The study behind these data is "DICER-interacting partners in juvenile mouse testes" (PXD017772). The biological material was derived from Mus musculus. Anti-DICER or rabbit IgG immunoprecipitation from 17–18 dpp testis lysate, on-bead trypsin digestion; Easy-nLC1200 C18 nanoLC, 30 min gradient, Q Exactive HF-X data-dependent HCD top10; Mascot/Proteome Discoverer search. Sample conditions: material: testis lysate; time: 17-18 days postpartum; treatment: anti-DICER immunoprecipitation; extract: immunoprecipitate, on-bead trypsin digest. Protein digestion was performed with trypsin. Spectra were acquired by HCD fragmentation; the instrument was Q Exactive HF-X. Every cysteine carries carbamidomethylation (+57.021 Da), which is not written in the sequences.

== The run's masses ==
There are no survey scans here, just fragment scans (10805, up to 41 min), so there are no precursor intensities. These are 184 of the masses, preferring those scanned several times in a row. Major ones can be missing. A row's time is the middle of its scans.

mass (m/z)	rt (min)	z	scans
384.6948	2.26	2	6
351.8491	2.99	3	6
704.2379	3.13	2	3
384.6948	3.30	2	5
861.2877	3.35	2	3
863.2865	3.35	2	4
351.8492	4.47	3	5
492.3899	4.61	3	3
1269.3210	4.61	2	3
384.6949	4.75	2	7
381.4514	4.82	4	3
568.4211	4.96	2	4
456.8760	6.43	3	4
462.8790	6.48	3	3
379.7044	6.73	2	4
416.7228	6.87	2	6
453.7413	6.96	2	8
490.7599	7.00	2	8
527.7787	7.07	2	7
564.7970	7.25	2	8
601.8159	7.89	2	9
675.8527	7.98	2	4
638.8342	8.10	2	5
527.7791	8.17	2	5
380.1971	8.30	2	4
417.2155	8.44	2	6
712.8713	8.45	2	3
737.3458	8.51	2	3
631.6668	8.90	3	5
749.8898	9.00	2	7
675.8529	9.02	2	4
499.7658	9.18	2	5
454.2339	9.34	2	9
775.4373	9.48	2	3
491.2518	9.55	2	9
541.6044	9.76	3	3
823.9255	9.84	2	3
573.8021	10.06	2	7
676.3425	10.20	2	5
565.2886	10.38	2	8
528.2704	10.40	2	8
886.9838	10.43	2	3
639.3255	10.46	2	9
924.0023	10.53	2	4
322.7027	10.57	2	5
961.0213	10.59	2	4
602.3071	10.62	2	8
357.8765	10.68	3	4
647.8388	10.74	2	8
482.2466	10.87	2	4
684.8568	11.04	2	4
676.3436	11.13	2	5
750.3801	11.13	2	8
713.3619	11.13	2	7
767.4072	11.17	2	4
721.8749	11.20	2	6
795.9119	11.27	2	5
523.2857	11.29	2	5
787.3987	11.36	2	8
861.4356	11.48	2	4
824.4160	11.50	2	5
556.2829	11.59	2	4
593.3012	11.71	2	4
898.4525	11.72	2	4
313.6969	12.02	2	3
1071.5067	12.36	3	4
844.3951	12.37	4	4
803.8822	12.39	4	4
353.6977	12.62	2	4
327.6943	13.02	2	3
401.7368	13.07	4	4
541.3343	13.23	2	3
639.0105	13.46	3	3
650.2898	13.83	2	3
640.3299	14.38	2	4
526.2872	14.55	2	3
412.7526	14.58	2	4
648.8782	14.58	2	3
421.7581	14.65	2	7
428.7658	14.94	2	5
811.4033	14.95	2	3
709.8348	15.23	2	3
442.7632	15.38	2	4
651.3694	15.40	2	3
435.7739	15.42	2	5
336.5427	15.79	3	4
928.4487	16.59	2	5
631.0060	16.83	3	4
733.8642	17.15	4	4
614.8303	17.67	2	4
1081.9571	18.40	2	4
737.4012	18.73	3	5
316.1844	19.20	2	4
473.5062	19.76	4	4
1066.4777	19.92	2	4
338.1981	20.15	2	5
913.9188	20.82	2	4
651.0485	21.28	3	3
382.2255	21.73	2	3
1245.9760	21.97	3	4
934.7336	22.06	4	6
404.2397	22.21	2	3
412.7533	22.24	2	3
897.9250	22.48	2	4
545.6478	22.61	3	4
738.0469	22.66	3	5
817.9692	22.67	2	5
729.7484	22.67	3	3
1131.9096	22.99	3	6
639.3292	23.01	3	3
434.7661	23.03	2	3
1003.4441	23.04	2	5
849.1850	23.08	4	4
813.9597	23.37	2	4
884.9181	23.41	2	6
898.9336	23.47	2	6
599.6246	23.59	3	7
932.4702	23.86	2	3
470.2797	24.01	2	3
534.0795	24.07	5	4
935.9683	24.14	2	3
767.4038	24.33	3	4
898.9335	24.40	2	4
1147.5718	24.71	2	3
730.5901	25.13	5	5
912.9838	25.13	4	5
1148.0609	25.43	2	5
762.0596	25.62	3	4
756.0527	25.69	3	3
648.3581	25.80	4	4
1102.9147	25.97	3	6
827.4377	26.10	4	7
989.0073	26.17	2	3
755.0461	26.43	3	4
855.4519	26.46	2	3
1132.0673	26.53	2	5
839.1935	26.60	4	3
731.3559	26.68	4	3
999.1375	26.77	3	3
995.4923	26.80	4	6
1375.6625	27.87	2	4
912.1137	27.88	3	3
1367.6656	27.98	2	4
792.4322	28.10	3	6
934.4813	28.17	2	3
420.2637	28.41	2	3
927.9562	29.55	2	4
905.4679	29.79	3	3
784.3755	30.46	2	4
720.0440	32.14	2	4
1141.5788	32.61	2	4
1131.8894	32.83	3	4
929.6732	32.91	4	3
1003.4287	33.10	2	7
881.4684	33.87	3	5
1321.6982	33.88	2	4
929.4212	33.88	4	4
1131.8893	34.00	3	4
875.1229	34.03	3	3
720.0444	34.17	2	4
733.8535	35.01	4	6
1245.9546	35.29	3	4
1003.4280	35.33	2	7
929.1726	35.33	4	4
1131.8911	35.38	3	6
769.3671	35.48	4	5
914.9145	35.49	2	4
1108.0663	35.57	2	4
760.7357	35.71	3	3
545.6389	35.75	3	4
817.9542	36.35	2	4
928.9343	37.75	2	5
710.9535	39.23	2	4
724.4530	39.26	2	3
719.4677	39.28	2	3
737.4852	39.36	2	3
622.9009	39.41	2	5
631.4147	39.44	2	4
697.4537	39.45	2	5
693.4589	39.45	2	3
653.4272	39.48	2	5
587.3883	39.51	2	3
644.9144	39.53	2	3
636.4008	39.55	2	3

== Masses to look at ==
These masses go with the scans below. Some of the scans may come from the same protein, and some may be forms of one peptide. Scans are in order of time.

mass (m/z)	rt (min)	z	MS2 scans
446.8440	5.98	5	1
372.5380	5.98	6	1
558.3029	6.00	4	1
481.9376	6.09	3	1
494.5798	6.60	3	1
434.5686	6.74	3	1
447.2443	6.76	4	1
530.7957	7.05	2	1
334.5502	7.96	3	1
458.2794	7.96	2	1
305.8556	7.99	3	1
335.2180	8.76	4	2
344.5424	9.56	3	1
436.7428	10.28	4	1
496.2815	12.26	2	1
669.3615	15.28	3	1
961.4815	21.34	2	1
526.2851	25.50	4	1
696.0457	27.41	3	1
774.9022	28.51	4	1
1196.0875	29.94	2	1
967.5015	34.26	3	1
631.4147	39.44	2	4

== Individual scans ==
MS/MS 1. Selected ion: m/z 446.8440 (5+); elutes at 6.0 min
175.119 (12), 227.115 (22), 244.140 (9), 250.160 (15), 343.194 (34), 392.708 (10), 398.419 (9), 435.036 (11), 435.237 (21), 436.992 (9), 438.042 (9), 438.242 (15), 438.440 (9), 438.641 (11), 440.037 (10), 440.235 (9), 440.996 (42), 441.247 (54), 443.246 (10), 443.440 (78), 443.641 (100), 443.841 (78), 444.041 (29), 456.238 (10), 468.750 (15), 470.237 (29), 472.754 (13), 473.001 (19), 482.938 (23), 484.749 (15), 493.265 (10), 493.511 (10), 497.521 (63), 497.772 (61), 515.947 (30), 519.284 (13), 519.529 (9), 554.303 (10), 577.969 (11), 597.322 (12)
Peptide call: SRPETGRPRPKGPEGERPAR
How sure: fairly high, 90%
Competing matches: none
Source protein: Small ribosomal subunit protein eS10 (Rps10, P63325)
Peak labels:
175.119 12 y1+
227.115 22 b2-NH3+
244.140 9 b2+
250.160 15 y4++
343.194 34 y6++
392.708 10 b7++
398.419 9 n/a
435.036 11 n/a
435.237 21 n/a
436.992 9 n/a
438.042 9 n/a
438.242 15 n/a
438.440 9 n/a
438.641 11 n/a
440.037 10 n/a
440.235 9 n/a
440.996 42 n/a
441.247 54 n/a
443.246 10 precursor-H2O^5
443.440 78 precursor-NH3^5
443.641 100 precursor-NH3^5 13C
443.841 78 precursor-NH3^5 13C2
444.041 29 precursor-NH3^5 13C3
456.238 10 y8++
468.750 15 n/a
470.237 29 b4+
472.754 13 n/a
473.001 19 n/a
482.938 23 y13+++
484.749 15 y9++
493.265 10 n/a
493.511 10 n/a
497.521 63 n/a
497.772 61 n/a
515.947 30 b14+++
519.284 13 b9++
519.529 9 n/a
554.303 10 n/a
577.969 11 b16+++
597.322 12 y11++

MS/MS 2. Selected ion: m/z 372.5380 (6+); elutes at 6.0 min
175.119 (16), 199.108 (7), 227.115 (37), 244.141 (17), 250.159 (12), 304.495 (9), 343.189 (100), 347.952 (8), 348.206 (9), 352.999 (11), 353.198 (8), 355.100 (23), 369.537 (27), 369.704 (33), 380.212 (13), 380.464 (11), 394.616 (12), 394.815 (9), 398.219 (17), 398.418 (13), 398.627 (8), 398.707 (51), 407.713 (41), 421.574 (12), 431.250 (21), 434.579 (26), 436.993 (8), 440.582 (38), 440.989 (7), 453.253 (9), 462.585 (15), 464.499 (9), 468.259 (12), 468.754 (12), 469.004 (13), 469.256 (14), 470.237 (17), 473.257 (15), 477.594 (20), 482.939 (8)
Same neutral mass as scan 1, at another charge and at about the same time. The peaks in common include that scan's b2+, b4+, y1+, y4++, y6++ and y13+++.
Peptide call: SRPETGRPRPKGPEGERPAR
How sure: fairly high, 90%
Competing matches: none
Source protein: Small ribosomal subunit protein eS10 (Rps10, P63325)
Peak labels:
175.119 16 y1+
199.108 7 n/a
227.115 37 b2-NH3+
244.141 17 b2+
250.159 12 y4++
304.495 9 y8+++
343.189 100 y6++
347.952 8 n/a
348.206 9 n/a
352.999 11 n/a
353.198 8 n/a
355.100 23 n/a
369.537 27 precursor-H2O^6
369.704 33 precursor-NH3^6
380.212 13 n/a
380.464 11 n/a
394.616 12 n/a
394.815 9 n/a
398.219 17 n/a
398.418 13 n/a
398.627 8 n/a
398.707 51 y7-H2O++
407.713 41 y7++
421.574 12 b11+++
431.250 21 n/a
434.579 26 n/a
436.993 8 n/a
440.582 38 b12+++
440.989 7 n/a
453.253 9 n/a
462.585 15 n/a
464.499 9 n/a
468.259 12 n/a
468.754 12 n/a
469.004 13 n/a
469.256 14 n/a
470.237 17 b4+
473.257 15 n/a
477.594 20 n/a
482.939 8 y13+++

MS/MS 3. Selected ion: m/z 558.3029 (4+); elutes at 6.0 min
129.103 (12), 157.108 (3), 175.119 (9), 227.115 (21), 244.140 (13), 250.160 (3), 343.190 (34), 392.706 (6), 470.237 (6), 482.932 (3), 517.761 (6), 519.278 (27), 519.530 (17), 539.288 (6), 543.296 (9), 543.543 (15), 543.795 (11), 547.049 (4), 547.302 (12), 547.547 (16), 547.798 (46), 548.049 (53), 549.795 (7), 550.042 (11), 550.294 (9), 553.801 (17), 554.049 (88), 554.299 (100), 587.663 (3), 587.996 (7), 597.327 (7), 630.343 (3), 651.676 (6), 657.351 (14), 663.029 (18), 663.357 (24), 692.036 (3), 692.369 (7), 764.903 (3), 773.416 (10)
The same neutral mass as scan 1, at another charge and at about the same time. Recurring here: that scan's b4+, b7++, b9++, y1+, y4++, y6++, y11++ and y13+++.
Peptide call: SRPETGRPRPKGPEGERPAR
How sure: fairly high, 90%
Competing matches: none
Source protein: Small ribosomal subunit protein eS10 (Rps10, P63325)
Peak labels:
129.103 12 n/a
157.108 3 y1-H2O+
175.119 9 y1+
227.115 21 b2-NH3+
244.140 13 b2+
250.160 3 y4++
343.190 34 y6++
392.706 6 b7++
470.237 6 b4+
482.932 3 y13+++
517.761 6 n/a
519.278 27 b9++
519.530 17 n/a
539.288 6 n/a
543.296 9 n/a
543.543 15 n/a
543.795 11 n/a
547.049 4 n/a
547.302 12 n/a
547.547 16 n/a
547.798 46 n/a
548.049 53 n/a
549.795 7 n/a
550.042 11 n/a
550.294 9 n/a
553.801 17 precursor-H2O++++
554.049 88 precursor-NH3++++
554.299 100 precursor-NH3++++ 13C
587.663 3 y16+++
587.996 7 n/a
597.327 7 y11++
630.343 3 n/a
651.676 6 n/a
657.351 14 n/a
663.029 18 y18+++
663.357 24 y18+++ 13C
692.036 3 n/a
692.369 7 n/a
764.903 3 b14-NH3++
773.416 10 b14++

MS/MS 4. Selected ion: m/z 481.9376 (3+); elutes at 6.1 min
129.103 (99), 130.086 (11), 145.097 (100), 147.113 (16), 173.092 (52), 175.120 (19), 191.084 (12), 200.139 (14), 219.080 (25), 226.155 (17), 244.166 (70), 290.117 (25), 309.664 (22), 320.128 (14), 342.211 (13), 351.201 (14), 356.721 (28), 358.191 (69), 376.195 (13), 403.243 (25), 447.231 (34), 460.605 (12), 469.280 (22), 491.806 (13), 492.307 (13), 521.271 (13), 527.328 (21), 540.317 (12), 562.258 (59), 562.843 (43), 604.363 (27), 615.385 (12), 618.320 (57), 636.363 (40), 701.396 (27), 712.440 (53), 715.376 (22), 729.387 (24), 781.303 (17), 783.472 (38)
Peptide call: TAM[+15.9949]AAAKAPTKAAPK
How sure: high, 99%
Competing matches: none
Source protein: Large ribosomal subunit protein eL24 (Rpl24, Q8BP67)
Peak labels:
129.103 99 y1-H2O+
130.086 11 y1-NH3+
145.097 100 a2+
147.113 16 y1+
173.092 52 b2+
175.120 19 n/a
191.084 12 int AM[+15.9949]-CO
200.139 14 int AK
219.080 25 int AM[+15.9949]
226.155 17 y2-H2O+
244.166 70 y2+
290.117 25 int AM[+15.9949]A
309.664 22 n/a
320.128 14 b3+
342.211 13 int AAAK
351.201 14 n/a
356.721 28 y7++
358.191 69 n/a
376.195 13 n/a
403.243 25 n/a
447.231 34 n/a
460.605 12 precursor-CH4SO+++
469.280 22 int PTKAA
491.806 13 y10++
492.307 13 y10++ 13C
521.271 13 b11-NH3++
527.328 21 y11++
540.317 12 n/a
562.258 59 n/a
562.843 43 y12++
604.363 27 y13-CH4SO++
615.385 12 y6+
618.320 57 n/a
636.363 40 y13++
701.396 27 n/a
712.440 53 y7+
715.376 22 n/a
729.387 24 n/a
781.303 17 n/a
783.472 38 y8+

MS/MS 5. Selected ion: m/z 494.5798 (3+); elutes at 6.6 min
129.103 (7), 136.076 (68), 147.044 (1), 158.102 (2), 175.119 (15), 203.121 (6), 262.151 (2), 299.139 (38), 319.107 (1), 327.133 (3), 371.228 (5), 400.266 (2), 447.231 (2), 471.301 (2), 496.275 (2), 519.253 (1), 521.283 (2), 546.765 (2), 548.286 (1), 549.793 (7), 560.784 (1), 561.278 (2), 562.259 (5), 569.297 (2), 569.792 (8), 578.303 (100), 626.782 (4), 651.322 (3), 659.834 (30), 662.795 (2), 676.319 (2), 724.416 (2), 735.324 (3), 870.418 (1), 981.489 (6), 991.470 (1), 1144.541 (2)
Peptide call: YYGGGNEGGRAPKR
How sure: high, 99%
Competing matches: none
Source protein: Heterogeneous nuclear ribonucleoprotein L (Hnrnpl, Q8R081)
Peak labels:
129.103 7 n/a
136.076 68 immonium Y
147.044 1 n/a
158.102 2 n/a
175.119 15 y1+
203.121 6 n/a
262.151 2 n/a
299.139 38 a2+
319.107 1 n/a
327.133 3 b2+
371.228 5 y7++
400.266 2 y3+
447.231 2 n/a
471.301 2 y4+
496.275 2 n/a
519.253 1 n/a
521.283 2 y10++
546.765 2 n/a
548.286 1 n/a
549.793 7 y11++
560.784 1 n/a
561.278 2 n/a
562.259 5 n/a
569.297 2 y12-H2O++
569.792 8 y12-NH3++
578.303 100 y12++
626.782 4 n/a
651.322 3 y13-NH3++
659.834 30 y13++
662.795 2 n/a
676.319 2 n/a
724.416 2 y7-NH3+
735.324 3 n/a
870.418 1 n/a
981.489 6 n/a
991.470 1 n/a
1144.541 2 n/a

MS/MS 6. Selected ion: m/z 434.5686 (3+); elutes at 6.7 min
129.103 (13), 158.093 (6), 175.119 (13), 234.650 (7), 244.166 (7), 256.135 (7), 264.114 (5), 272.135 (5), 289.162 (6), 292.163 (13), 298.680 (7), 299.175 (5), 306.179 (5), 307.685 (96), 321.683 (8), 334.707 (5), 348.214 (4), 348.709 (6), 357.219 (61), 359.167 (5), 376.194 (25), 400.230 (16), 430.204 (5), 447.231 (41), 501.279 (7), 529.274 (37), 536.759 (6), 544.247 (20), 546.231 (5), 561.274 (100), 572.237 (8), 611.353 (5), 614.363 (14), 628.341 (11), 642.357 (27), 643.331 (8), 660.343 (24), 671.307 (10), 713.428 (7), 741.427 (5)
Peptide call: RKDEIVNASNR
How sure: high, 99%
Competing matches: none
Source protein: Meiosis-specific coiled-coil domain-containing protein MEIOC (Meioc, A2AG06)
Peak labels:
129.103 13 n/a
158.093 6 y1-NH3+
175.119 13 y1+
234.650 7 n/a
244.166 7 n/a
256.135 7 b4-H2O++
264.114 5 n/a
272.135 5 y2-NH3+
289.162 6 y2+
292.163 13 n/a
298.680 7 n/a
299.175 5 n/a
306.179 5 n/a
307.685 96 n/a
321.683 8 b5++
334.707 5 n/a
348.214 4 n/a
348.709 6 n/a
357.219 61 n/a
359.167 5 y3-NH3+
376.194 25 y3+
400.230 16 b3+
430.204 5 y4-NH3+
447.231 41 y4+
501.279 7 a4+
529.274 37 b4+
536.759 6 n/a
544.247 20 y5-NH3+
546.231 5 n/a
561.274 100 y5+
572.237 8 n/a
611.353 5 n/a
614.363 14 a5+
628.341 11 n/a
642.357 27 b5+
643.331 8 n/a
660.343 24 y6+
671.307 10 n/a
713.428 7 a6+
741.427 5 b6+

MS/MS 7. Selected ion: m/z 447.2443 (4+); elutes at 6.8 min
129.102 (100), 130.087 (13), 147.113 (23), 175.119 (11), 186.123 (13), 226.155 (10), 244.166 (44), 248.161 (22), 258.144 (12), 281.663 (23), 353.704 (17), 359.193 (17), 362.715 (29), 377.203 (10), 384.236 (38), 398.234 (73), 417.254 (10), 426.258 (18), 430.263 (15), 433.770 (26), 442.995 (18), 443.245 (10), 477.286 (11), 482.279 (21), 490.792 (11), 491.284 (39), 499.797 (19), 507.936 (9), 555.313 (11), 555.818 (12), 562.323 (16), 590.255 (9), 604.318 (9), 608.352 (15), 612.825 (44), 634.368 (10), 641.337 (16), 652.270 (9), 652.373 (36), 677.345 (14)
Peptide call: RSRPLNAVSQDGKETK
How sure: high, 99%
Competing matches: none
Source protein: Y-box-binding protein 3 (Ybx3, Q9JKB3)
Peak labels:
129.102 100 y1-H2O+
130.087 13 y1-NH3+
147.113 23 y1+
175.119 11 n/a
186.123 13 int GK
226.155 10 n/a
244.166 44 n/a
248.161 22 y2+
258.144 12 int KE
281.663 23 y5++
353.704 17 n/a
359.193 17 y3-H2O+
362.715 29 b6++
377.203 10 y3+
384.236 38 n/a
398.234 73 b7++
417.254 10 n/a
426.258 18 n/a
430.263 15 n/a
433.770 26 n/a
442.995 18 n/a
443.245 10 n/a
477.286 11 n/a
482.279 21 b9-H2O++
490.792 11 n/a
491.284 39 b9++
499.797 19 n/a
507.936 9 n/a
555.313 11 b10++
555.818 12 b10++ 13C
562.323 16 y5+
590.255 9 n/a
604.318 9 b11-NH3++
608.352 15 n/a
612.825 44 b11++
634.368 10 n/a
641.337 16 b12++
652.270 9 n/a
652.373 36 n/a
677.345 14 y6+

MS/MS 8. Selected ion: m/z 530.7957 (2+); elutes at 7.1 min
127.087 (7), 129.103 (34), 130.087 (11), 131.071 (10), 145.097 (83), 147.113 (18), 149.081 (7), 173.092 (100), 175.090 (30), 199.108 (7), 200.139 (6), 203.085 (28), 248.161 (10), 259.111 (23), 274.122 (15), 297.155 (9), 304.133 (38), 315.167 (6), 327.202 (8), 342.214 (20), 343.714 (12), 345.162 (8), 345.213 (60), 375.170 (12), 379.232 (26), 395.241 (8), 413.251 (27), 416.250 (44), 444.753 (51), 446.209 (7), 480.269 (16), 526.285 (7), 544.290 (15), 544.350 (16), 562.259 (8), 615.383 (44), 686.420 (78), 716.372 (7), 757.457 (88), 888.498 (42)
Against scan 4, the neutral mass is about 383.21 Da lighter. The peaks in common include scan 4's b2+ and y1+. Shifted by that mass, divided by the ion's charge: scan 4's y13++ to 444.753 (y9++ here).
Peptide call: TAMAAAKAPTK
How sure: high, 99%
Competing matches: none
Source protein: Large ribosomal subunit protein eL24 (Rpl24, Q8BP67)
Peak labels:
127.087 7 n/a
129.103 34 y1-H2O+
130.087 11 y1-NH3+
131.071 10 n/a
145.097 83 a2+
147.113 18 y1+
149.081 7 n/a
173.092 100 b2+
175.090 30 int AM-CO
199.108 7 int PT
200.139 6 int AK
203.085 28 int AM
248.161 10 y2+
259.111 23 n/a
274.122 15 int AMA
297.155 9 n/a
304.133 38 b3+
315.167 6 n/a
327.202 8 y3-H2O+
342.214 20 int AAAK
343.714 12 y7++
345.162 8 int AMAA
345.213 60 y3+
375.170 12 b4+
379.232 26 y8++
395.241 8 n/a
413.251 27 n/a
416.250 44 y4+
444.753 51 y9++
446.209 7 b5+
480.269 16 y10++
526.285 7 n/a
544.290 15 n/a
544.350 16 y5+
562.259 8 n/a
615.383 44 y6+
686.420 78 y7+
716.372 7 b8+
757.457 88 y8+
888.498 42 y9+

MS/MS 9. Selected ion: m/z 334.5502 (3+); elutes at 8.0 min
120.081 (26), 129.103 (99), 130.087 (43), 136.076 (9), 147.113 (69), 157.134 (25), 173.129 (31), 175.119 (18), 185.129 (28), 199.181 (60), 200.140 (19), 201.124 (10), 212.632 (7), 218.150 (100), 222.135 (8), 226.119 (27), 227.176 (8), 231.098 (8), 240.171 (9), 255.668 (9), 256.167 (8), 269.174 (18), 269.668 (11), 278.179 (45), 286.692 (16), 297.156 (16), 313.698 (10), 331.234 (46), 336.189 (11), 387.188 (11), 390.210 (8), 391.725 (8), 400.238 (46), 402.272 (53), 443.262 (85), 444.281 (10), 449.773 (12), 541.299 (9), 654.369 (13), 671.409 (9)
Peptide call: KKTELALAK
How sure: high, 99%
Competing matches: none
Source protein: Meiosis-specific coiled-coil domain-containing protein MEIOC (Meioc, A2AG06)
Peak labels:
120.081 26 n/a
129.103 99 b2++
130.087 43 y1-NH3+
136.076 9 n/a
147.113 69 y1+
157.134 25 int LA-CO
173.129 31 n/a
175.119 18 n/a
185.129 28 int LA
199.181 60 n/a
200.140 19 y2-H2O+
201.124 10 y2-NH3+
212.632 7 n/a
218.150 100 y2+
222.135 8 n/a
226.119 27 n/a
227.176 8 n/a
231.098 8 int TE
240.171 9 b2-NH3+
255.668 9 n/a
256.167 8 int ALA
269.174 18 n/a
269.668 11 n/a
278.179 45 n/a
286.692 16 n/a
297.156 16 n/a
313.698 10 y6-H2O++
331.234 46 y3+
336.189 11 n/a
387.188 11 n/a
390.210 8 n/a
391.725 8 n/a
400.238 46 n/a
402.272 53 y4+
443.262 85 n/a
444.281 10 n/a
449.773 12 n/a
541.299 9 n/a
654.369 13 n/a
671.409 9 b6+

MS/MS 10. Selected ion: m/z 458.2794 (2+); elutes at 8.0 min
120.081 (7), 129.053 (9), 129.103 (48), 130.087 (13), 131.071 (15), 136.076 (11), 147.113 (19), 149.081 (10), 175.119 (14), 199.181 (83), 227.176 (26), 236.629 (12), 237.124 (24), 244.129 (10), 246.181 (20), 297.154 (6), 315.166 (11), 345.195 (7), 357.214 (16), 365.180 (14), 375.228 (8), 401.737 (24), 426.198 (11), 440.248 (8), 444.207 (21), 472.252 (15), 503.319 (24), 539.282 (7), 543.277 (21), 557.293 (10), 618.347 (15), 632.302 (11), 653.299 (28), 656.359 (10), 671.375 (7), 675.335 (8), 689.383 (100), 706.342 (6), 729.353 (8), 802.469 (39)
Peptide call: ILADKEVK
How sure: high, 99%
Competing matches: none
Source protein: Brefeldin A-inhibited guanine nucleotide-exchange protein 2 (Arfgef2, A2A5R2) (or a close relative)
Peak labels:
120.081 7 n/a
129.053 9 n/a
129.103 48 y1-H2O+
130.087 13 y1-NH3+
131.071 15 n/a
136.076 11 n/a
147.113 19 y1+
149.081 10 n/a
175.119 14 n/a
199.181 83 a2+
227.176 26 b2+
236.629 12 n/a
237.124 24 n/a
244.129 10 int DK
246.181 20 y2+
297.154 6 n/a
315.166 11 int ADK
345.195 7 y6++
357.214 16 y3-H2O+
365.180 14 n/a
375.228 8 y3+
401.737 24 y7++
426.198 11 n/a
440.248 8 n/a
444.207 21 int ADKE
472.252 15 n/a
503.319 24 y4+
539.282 7 n/a
543.277 21 n/a
557.293 10 n/a
618.347 15 y5+
632.302 11 n/a
653.299 28 n/a
656.359 10 n/a
671.375 7 y6-H2O+
675.335 8 n/a
689.383 100 y6+
706.342 6 n/a
729.353 8 n/a
802.469 39 y7+

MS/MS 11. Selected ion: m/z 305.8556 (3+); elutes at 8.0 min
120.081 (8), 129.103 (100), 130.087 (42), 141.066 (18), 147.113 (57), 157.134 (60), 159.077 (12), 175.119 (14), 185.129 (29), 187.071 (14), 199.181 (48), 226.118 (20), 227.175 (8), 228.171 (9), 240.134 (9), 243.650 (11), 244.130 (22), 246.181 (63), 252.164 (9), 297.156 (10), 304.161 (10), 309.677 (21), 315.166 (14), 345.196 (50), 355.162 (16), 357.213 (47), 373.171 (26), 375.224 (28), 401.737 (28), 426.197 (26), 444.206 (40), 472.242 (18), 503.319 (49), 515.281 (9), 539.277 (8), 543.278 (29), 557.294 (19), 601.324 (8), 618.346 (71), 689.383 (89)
Same neutral mass as scan 10, in a different charge state and at about the same time. The peaks in common include that scan's y1+, y2+, y3+, y4+, y5+, y6+, y6++ and y7++.
Peptide call: ILADKEVK
How sure: high, 99%
Competing matches: none
Source protein: Brefeldin A-inhibited guanine nucleotide-exchange protein 2 (Arfgef2, A2A5R2) (or a close relative)
Peak labels:
120.081 8 n/a
129.103 100 y1-H2O+
130.087 42 y1-NH3+
141.066 18 n/a
147.113 57 y1+
157.134 60 int LA-CO
159.077 12 int AD-CO
175.119 14 n/a
185.129 29 int LA
187.071 14 int AD
199.181 48 a2+
226.118 20 n/a
227.175 8 b2+
228.171 9 y2-H2O+
240.134 9 n/a
243.650 11 y4-NH3++
244.130 22 int DK
246.181 63 y2+
252.164 9 y4++
297.156 10 n/a
304.161 10 n/a
309.677 21 y5++
315.166 14 int ADK
345.196 50 y6++
355.162 16 int DKE-H2O
357.213 47 y3-H2O+
373.171 26 int DKE
375.224 28 y3+
401.737 28 y7++
426.197 26 n/a
444.206 40 int ADKE
472.242 18 int DKEV
503.319 49 y4+
515.281 9 n/a
539.277 8 n/a
543.278 29 n/a
557.294 19 n/a
601.324 8 y5-NH3+
618.346 71 y5+
689.383 89 y6+

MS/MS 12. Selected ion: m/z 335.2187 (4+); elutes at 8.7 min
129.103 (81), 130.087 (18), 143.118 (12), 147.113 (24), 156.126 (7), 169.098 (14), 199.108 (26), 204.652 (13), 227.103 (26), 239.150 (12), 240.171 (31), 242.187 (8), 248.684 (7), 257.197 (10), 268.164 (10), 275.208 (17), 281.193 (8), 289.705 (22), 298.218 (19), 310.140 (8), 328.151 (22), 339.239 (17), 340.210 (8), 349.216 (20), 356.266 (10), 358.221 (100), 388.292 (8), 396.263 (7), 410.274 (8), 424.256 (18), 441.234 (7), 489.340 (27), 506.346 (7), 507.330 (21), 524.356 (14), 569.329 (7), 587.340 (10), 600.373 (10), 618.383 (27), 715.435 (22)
Peptide call: IGKKPVAKMPLR
How sure: very low, 25%
Competing matches: LGLSLVVPGGGIKK, very low, 15%
Source protein: Transforming acidic coiled-coil-containing protein 2 (Tacc2, Q9JJG0), if the peptide is right
Peak labels, taking the likeliest candidate:
129.103 81 n/a
130.087 18 n/a
143.118 12 a2+
147.113 24 n/a
156.126 7 n/a
169.098 14 n/a
199.108 26 n/a
204.652 13 n/a
227.103 26 n/a
239.150 12 y6+++
240.171 31 n/a
242.187 8 n/a
248.684 7 n/a
257.197 10 n/a
268.164 10 int PVA
275.208 17 n/a
281.193 8 b3-H2O+
289.705 22 n/a
298.218 19 n/a
310.140 8 n/a
328.151 22 n/a
339.239 17 n/a
340.210 8 n/a
349.216 20 n/a
356.266 10 n/a
358.221 100 y6++
388.292 8 n/a
396.263 7 int KPVA
410.274 8 b4-NH3+
424.256 18 n/a
441.234 7 n/a
489.340 27 n/a
506.346 7 b5-H2O+
507.330 21 b5-NH3+
524.356 14 b5+
569.329 7 n/a
587.340 10 n/a
600.373 10 n/a
618.383 27 n/a
715.435 22 y6+

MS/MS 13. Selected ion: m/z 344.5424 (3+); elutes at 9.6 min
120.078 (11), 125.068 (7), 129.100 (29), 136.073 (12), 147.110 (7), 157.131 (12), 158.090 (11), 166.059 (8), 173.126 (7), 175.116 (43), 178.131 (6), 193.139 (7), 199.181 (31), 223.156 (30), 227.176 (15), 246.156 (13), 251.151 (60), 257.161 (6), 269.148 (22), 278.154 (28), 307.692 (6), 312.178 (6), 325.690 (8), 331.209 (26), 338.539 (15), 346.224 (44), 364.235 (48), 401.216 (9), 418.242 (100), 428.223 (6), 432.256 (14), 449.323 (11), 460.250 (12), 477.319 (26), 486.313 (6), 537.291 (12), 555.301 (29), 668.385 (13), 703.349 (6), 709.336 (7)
Peptide call: HLLIHSGVR
How sure: high, 99%
Competing matches: none
Source protein: Zinc finger and BTB domain containing 10 (Zbtb10, E9Q8X5)
Peak labels:
120.078 11 n/a
125.068 7 n/a
129.100 29 n/a
136.073 12 n/a
147.110 7 n/a
157.131 12 n/a
158.090 11 n/a
166.059 8 n/a
173.126 7 n/a
175.116 43 y1+
178.131 6 n/a
193.139 7 n/a
199.181 31 int LL-CO
223.156 30 a2+
227.176 15 int LL
246.156 13 n/a
251.151 60 b2+
257.161 6 y2-NH3+
269.148 22 y5-H2O++
278.154 28 y5++
307.692 6 b5++
312.178 6 n/a
325.690 8 y6-H2O++
331.209 26 y3+
338.539 15 precursor-H2O+++
346.224 44 b3-H2O+
364.235 48 b3+
401.216 9 y4-NH3+
418.242 100 y4+
428.223 6 n/a
432.256 14 n/a
449.323 11 a4+
460.250 12 n/a
477.319 26 b4+
486.313 6 n/a
537.291 12 y5-H2O+
555.301 29 y5+
668.385 13 y6+
703.349 6 n/a
709.336 7 n/a

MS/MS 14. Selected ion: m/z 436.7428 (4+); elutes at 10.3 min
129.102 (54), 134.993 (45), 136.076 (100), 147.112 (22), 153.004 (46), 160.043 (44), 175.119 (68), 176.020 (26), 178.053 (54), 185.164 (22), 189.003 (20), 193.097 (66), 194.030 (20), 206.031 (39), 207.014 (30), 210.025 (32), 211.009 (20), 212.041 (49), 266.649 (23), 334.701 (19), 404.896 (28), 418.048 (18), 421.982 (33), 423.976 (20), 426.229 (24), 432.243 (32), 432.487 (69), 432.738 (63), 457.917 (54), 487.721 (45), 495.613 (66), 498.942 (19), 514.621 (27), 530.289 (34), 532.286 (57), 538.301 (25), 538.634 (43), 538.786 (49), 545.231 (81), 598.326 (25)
Peptide call: NQLRRPQYRPPYR
How sure: fairly high, 90%
Competing matches: none
Source protein: Y-box-binding protein 3 (Ybx3, Q9JKB3)
Peak labels:
129.102 54 n/a
134.993 45 n/a
136.076 100 immonium Y
147.112 22 n/a
153.004 46 n/a
160.043 44 n/a
175.119 68 y1+
176.020 26 n/a
178.053 54 n/a
185.164 22 n/a
189.003 20 n/a
193.097 66 n/a
194.030 20 n/a
206.031 39 n/a
207.014 30 n/a
210.025 32 n/a
211.009 20 n/a
212.041 49 n/a
266.649 23 y4++
334.701 19 b5++
404.896 28 b9+++
418.048 18 n/a
421.982 33 n/a
423.976 20 n/a
426.229 24 y6++
432.243 32 precursor-H2O++++
432.487 69 precursor-NH3++++
432.738 63 precursor-NH3++++ 13C
457.917 54 n/a
487.721 45 n/a
495.613 66 n/a
498.942 19 n/a
514.621 27 n/a
530.289 34 n/a
532.286 57 y4+
538.301 25 n/a
538.634 43 n/a
538.786 49 y8++
545.231 81 n/a
598.326 25 b9-NH3++

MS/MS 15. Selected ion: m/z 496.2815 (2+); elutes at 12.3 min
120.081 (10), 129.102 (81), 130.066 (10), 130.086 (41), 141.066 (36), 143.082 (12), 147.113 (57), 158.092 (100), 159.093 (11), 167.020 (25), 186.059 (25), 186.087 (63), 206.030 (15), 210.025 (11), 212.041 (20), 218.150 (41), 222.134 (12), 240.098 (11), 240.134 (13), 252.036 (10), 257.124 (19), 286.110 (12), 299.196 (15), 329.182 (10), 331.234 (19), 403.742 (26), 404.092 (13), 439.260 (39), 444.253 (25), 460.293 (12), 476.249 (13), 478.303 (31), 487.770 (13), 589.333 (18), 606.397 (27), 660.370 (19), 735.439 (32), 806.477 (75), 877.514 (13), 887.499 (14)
Peptide call: NAAEKFLAK
How sure: high, 99%
Competing matches: none
Source protein: Interferon-inducible double-stranded RNA-dependent protein kinase activator A (Prkra, Q9WTX2)
Peak labels:
120.081 10 immonium F
129.102 81 y1-H2O+
130.066 10 n/a
130.086 41 y1-NH3+
141.066 36 n/a
143.082 12 int AA
147.113 57 y1+
158.092 100 a2+
159.093 11 n/a
167.020 25 n/a
186.059 25 n/a
186.087 63 b2+
206.030 15 n/a
210.025 11 n/a
212.041 20 n/a
218.150 41 y2+
222.134 12 n/a
240.098 11 b3-NH3+
240.134 13 n/a
252.036 10 n/a
257.124 19 b3+
286.110 12 n/a
299.196 15 n/a
329.182 10 int AEK
331.234 19 y3+
403.742 26 y7++
404.092 13 n/a
439.260 39 y8++
444.253 25 n/a
460.293 12 y4-H2O+
476.249 13 int AEKF
478.303 31 y4+
487.770 13 precursor-NH3++
589.333 18 n/a
606.397 27 y5+
660.370 19 n/a
735.439 32 y6+
806.477 75 y7+
877.514 13 y8+
887.499 14 n/a

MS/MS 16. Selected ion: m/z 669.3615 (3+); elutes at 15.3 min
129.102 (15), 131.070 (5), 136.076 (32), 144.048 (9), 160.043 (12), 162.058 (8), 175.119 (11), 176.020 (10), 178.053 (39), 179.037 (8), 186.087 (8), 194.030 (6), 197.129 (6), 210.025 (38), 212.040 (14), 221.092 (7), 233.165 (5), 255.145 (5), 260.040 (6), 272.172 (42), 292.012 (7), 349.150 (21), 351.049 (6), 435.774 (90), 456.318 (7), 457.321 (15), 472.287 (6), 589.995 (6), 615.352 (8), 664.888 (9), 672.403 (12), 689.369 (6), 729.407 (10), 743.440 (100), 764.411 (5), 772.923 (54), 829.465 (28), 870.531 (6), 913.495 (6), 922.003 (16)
Peptide call: YGQISEVVVVKDRETQR
How sure: high, 99%
Competing matches: none
Source protein: Cold-inducible RNA-binding protein (Cirbp, P60824)
Peak labels:
129.102 15 n/a
131.070 5 n/a
136.076 32 immonium Y
144.048 9 n/a
160.043 12 n/a
162.058 8 n/a
175.119 11 y1+
176.020 10 n/a
178.053 39 n/a
179.037 8 n/a
186.087 8 n/a
194.030 6 n/a
197.129 6 n/a
210.025 38 n/a
212.040 14 n/a
221.092 7 b2+
233.165 5 n/a
255.145 5 n/a
260.040 6 n/a
272.172 42 n/a
292.012 7 n/a
349.150 21 b3+
351.049 6 n/a
435.774 90 n/a
456.318 7 n/a
457.321 15 n/a
472.287 6 n/a
589.995 6 n/a
615.352 8 y10++
664.888 9 y11++
672.403 12 n/a
689.369 6 y5+
729.407 10 y12++
743.440 100 n/a
764.411 5 y13-NH3++
772.923 54 y13++
829.465 28 y14++
870.531 6 n/a
913.495 6 y16-NH3++
922.003 16 y16++

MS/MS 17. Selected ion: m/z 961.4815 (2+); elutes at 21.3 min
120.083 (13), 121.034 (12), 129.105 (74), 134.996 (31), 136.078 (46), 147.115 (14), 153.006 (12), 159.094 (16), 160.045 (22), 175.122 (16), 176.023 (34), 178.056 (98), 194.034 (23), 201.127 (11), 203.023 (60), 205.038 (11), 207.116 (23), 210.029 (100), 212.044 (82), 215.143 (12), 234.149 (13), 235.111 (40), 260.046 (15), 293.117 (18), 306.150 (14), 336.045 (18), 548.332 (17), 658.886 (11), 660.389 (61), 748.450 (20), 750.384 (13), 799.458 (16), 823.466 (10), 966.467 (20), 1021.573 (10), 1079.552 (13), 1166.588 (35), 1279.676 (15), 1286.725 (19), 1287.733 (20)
Peptide call: unknown

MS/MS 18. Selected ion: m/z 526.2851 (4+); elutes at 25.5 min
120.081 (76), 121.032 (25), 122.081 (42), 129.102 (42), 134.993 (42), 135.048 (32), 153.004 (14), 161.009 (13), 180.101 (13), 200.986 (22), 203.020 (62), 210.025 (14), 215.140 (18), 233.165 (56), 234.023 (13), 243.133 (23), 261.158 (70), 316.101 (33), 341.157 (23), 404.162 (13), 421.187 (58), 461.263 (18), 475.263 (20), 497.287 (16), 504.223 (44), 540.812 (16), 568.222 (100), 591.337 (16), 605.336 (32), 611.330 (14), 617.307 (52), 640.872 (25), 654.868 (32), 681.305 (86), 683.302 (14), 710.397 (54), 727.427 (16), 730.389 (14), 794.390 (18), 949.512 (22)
Peptide call: FLVHNVKELEVLLM[+15.9949]CNK
How sure: high, 99%
Competing matches: none
Source protein: Large ribosomal subunit protein eL32 (Rpl32, P62911)
Peak labels:
120.081 76 immonium F
121.032 25 n/a
122.081 42 n/a
129.102 42 y1-H2O+
134.993 42 n/a
135.048 32 n/a
153.004 14 n/a
161.009 13 n/a
180.101 13 n/a
200.986 22 n/a
203.020 62 n/a
210.025 14 n/a
215.140 18 int EL-CO
233.165 56 a2+
234.023 13 n/a
243.133 23 int EL
261.158 70 b2+
316.101 33 n/a
341.157 23 y5++
404.162 13 y3-NH3+
421.187 58 y3+
461.263 18 n/a
475.263 20 b8-H2O++
497.287 16 b4+
504.223 44 y4-CH4SO+
540.812 16 b9++
568.222 100 y4+
591.337 16 n/a
605.336 32 b10++
611.330 14 b5+
617.307 52 y5-CH4SO+
640.872 25 n/a
654.868 32 b11++
681.305 86 y5+
683.302 14 n/a
710.397 54 b6+
727.427 16 n/a
730.389 14 y6-CH4SO+
794.390 18 y6+
949.512 22 n/a

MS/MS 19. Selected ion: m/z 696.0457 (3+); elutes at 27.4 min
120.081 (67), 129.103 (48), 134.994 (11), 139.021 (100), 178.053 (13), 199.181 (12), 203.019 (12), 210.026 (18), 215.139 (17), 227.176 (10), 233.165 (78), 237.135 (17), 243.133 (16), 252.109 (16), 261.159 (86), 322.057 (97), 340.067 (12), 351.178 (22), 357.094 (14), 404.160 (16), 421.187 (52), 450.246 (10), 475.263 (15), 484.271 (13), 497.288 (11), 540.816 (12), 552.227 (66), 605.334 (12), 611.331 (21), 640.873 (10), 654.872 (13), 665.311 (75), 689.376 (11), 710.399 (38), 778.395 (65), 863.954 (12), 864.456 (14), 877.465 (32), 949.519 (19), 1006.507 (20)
Against scan 18, this peptide measures about 16.00 Da lighter. Shared peaks include that scan's b2+, b4+, b5+, b6+, b9++, b10++, b11++ and y3+. Moved by the same mass: that scan's y4+ to 552.227, y5+ to 665.311, y6+ to 778.395.
Peptide call: FLVHNVKELEVLLMCNK
How sure: high, 99%
Competing matches: none
Source protein: Large ribosomal subunit protein eL32 (Rpl32, P62911)
Peak labels:
120.081 67 immonium F
129.103 48 y1-H2O+
134.994 11 n/a
139.021 100 n/a
178.053 13 n/a
199.181 12 int LL-CO
203.019 12 n/a
210.026 18 n/a
215.139 17 int EL-CO
227.176 10 int LL
233.165 78 a2+
237.135 17 int VH
243.133 16 int EL
252.109 16 int HN
261.159 86 b2+
322.057 97 n/a
340.067 12 n/a
351.178 22 int VHN
357.094 14 n/a
404.160 16 y3-NH3+
421.187 52 y3+
450.246 10 int VHNV
475.263 15 b8-H2O++
484.271 13 b8++
497.288 11 b4+
540.816 12 b9++
552.227 66 y4+
605.334 12 b10++
611.331 21 b5+
640.873 10 n/a
654.872 13 b11++
665.311 75 y5+
689.376 11 n/a
710.399 38 b6+
778.395 65 y6+
863.954 12 y14++
864.456 14 y14++ 13C
877.465 32 y7+
949.519 19 b8-H2O+
1006.507 20 y8+

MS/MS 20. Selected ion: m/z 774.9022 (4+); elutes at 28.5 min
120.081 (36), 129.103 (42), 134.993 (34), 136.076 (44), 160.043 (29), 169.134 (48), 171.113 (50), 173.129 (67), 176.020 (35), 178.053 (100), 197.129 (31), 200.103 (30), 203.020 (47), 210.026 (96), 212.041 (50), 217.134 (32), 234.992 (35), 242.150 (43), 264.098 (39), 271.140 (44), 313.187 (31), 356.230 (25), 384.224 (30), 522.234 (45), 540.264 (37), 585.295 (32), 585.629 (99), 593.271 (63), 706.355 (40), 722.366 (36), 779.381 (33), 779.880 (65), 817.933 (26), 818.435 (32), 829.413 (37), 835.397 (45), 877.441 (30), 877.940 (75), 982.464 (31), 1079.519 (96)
Peptide call: LGAAAPPKANFIEADKYFLPFELACQSK
How sure: fairly high, 90%
Competing matches: none
Source protein: Brefeldin A-inhibited guanine nucleotide-exchange protein 2 (Arfgef2, A2A5R2)
Peak labels:
120.081 36 immonium F
129.103 42 y1-H2O+
134.993 34 n/a
136.076 44 immonium Y
160.043 29 n/a
169.134 48 n/a
171.113 50 b2+
173.129 67 n/a
176.020 35 n/a
178.053 100 n/a
197.129 31 n/a
200.103 30 int GAA
203.020 47 n/a
210.026 96 n/a
212.041 50 n/a
217.134 32 n/a
234.992 35 n/a
242.150 43 b3+
264.098 39 n/a
271.140 44 int GAAA
313.187 31 b4+
356.230 25 a5+
384.224 30 b5+
522.234 45 y4+
540.264 37 y9++
585.295 32 n/a
585.629 99 n/a
593.271 63 y5+
706.355 40 y6+
722.366 36 n/a
779.381 33 n/a
779.880 65 n/a
817.933 26 n/a
818.435 32 n/a
829.413 37 n/a
835.397 45 y7+
877.441 30 n/a
877.940 75 n/a
982.464 31 y8+
1079.519 96 y9+

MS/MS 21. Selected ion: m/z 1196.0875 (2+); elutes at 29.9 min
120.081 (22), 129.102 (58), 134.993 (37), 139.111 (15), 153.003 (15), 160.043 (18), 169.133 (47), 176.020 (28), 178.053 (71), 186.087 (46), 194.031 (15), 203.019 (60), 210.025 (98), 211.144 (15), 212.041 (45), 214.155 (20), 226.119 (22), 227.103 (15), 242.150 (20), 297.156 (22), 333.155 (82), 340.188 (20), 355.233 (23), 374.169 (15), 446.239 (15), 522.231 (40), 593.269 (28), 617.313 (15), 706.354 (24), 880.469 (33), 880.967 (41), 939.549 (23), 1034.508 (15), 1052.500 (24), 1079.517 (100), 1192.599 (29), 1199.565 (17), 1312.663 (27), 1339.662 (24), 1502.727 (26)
Against scan 20, the neutral mass is about 705.42 Da lighter. Shared peaks include that scan's y4+, y5+, y6+ and y9+.
Peptide call: ANFIEADKYFLPFELACQSK
How sure: high, 99%
Competing matches: none
Source protein: Brefeldin A-inhibited guanine nucleotide-exchange protein 2 (Arfgef2, A2A5R2)
Peak labels:
120.081 22 immonium F
129.102 58 y1-H2O+
134.993 37 n/a
139.111 15 n/a
153.003 15 n/a
160.043 18 n/a
169.133 47 n/a
176.020 28 n/a
178.053 71 n/a
186.087 46 b2+
194.031 15 n/a
203.019 60 n/a
210.025 98 n/a
211.144 15 n/a
212.041 45 n/a
214.155 20 n/a
226.119 22 n/a
227.103 15 n/a
242.150 20 n/a
297.156 22 n/a
333.155 82 b3+
340.188 20 n/a
355.233 23 n/a
374.169 15 int PFE
446.239 15 b4+
522.231 40 y4+
593.269 28 y5+
617.313 15 n/a
706.354 24 y6+
880.469 33 n/a
880.967 41 n/a
939.549 23 n/a
1034.508 15 n/a
1052.500 24 b9+
1079.517 100 y9+
1192.599 29 y10+
1199.565 17 b10+
1312.663 27 b11+
1339.662 24 y11+
1502.727 26 y12+

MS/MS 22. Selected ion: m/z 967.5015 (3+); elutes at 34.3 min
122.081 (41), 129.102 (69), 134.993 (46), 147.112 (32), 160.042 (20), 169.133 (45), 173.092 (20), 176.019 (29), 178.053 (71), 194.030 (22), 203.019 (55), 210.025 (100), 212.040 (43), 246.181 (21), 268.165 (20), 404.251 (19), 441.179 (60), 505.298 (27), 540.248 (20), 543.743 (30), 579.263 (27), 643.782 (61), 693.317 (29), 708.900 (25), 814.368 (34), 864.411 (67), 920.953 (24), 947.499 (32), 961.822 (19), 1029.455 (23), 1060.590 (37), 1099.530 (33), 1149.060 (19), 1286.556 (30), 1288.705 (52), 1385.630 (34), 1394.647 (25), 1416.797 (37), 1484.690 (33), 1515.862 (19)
Peptide call: AEPSRGTDSGAQEVVKDILEDVVTSAVK
How sure: high, 99%
Competing matches: none
Source protein: Brefeldin A-inhibited guanine nucleotide-exchange protein 2 (Arfgef2, A2A5R2)
Peak labels:
122.081 41 n/a
129.102 69 y1-H2O+
134.993 46 n/a
147.112 32 y1+
160.042 20 n/a
169.133 45 n/a
173.092 20 a2+
176.019 29 n/a
178.053 71 n/a
194.030 22 n/a
203.019 55 n/a
210.025 100 n/a
212.040 43 n/a
246.181 21 y2+
268.165 20 n/a
404.251 19 y4+
441.179 60 n/a
505.298 27 y5+
540.248 20 n/a
543.743 30 n/a
579.263 27 b12++
643.782 61 b13++
693.317 29 b14++
708.900 25 y13++
814.368 34 b8+
864.411 67 b17++
920.953 24 b18++
947.499 32 y9+
961.822 19 precursor-NH3+++
1029.455 23 b11+
1060.590 37 y10+
1099.530 33 b21++
1149.060 19 b22++
1286.556 30 b13+
1288.705 52 y12+
1385.630 34 b14+
1394.647 25 n/a
1416.797 37 y13+
1484.690 33 b15+
1515.862 19 y14+

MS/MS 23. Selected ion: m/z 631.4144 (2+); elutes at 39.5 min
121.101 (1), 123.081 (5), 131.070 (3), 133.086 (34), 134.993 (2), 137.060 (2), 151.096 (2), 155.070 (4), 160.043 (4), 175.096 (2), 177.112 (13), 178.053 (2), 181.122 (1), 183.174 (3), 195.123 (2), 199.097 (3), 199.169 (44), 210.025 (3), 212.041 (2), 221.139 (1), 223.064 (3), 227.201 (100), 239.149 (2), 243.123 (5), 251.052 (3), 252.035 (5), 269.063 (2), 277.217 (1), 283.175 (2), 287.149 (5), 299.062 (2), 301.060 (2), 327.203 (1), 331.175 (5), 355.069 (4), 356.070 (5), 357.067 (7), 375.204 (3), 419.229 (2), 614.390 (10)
Peptide call: not identified

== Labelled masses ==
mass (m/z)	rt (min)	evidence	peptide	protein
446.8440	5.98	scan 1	SRPETGRPRPKGPEGERPAR	Rps10
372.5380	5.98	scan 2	SRPETGRPRPKGPEGERPAR	Rps10
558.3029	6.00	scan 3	SRPETGRPRPKGPEGERPAR	Rps10
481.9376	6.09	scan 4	TAM[+15.9949]AAAKAPTKAAPK	Rpl24
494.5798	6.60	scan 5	YYGGGNEGGRAPKR	Hnrnpl
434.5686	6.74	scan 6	RKDEIVNASNR	Meioc
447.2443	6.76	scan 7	RSRPLNAVSQDGKETK	Ybx3
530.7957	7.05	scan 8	TAMAAAKAPTK	Rpl24
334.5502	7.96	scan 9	KKTELALAK	Meioc
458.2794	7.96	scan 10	ILADKEVK	Arfgef2 (or a close relative)
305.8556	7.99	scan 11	ILADKEVK	Arfgef2 (or a close relative)
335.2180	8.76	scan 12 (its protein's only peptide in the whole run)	IGKKPVAKMPLR (only a guess)	Tacc2, if the peptide is right (rests on one peptide)
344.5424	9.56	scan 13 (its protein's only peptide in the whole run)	HLLIHSGVR	Zbtb10 (rests on one peptide)
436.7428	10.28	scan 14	NQLRRPQYRPPYR	Ybx3
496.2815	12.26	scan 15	NAAEKFLAK	Prkra
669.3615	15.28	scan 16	YGQISEVVVVKDRETQR	Cirbp
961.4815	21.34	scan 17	unknown	-
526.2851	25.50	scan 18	FLVHNVKELEVLLM[+15.9949]CNK	Rpl32
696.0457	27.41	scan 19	FLVHNVKELEVLLMCNK	Rpl32
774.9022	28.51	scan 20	LGAAAPPKANFIEADKYFLPFELACQSK	Arfgef2
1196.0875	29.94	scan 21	ANFIEADKYFLPFELACQSK	Arfgef2
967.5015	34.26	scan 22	AEPSRGTDSGAQEVVKDILEDVVTSAVK	Arfgef2
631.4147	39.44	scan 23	probably an ethoxylated polymer, in a series with steps of C2H4O	-

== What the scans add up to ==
- Scans 4 and 8: 2 peptides of Large ribosomal subunit protein eL24 (Rpl24, Q8BP67). These scans cover residues 125-139 of its 157 residues.
- Scans 6 and 9: 2 peptides of Meiosis-specific coiled-coil domain-containing protein MEIOC (Meioc, A2AG06). These scans cover residues 783-791 and 867-877 of its 965 residues.
- Scans 7 and 14: 2 peptides of Y-box-binding protein 3 (Ybx3, Q9JKB3). These scans cover residues 213-225 and 327-342 of its 361 residues.
- Scans 10, 11, 20, 21 and 22: 4 peptides of Brefeldin A-inhibited guanine nucleotide-exchange protein 2 (Arfgef2, A2A5R2). These scans cover residues 18-25, 52-79 and 282-309 of its 1792 residues. 1 of the peptides could also come from a close relative.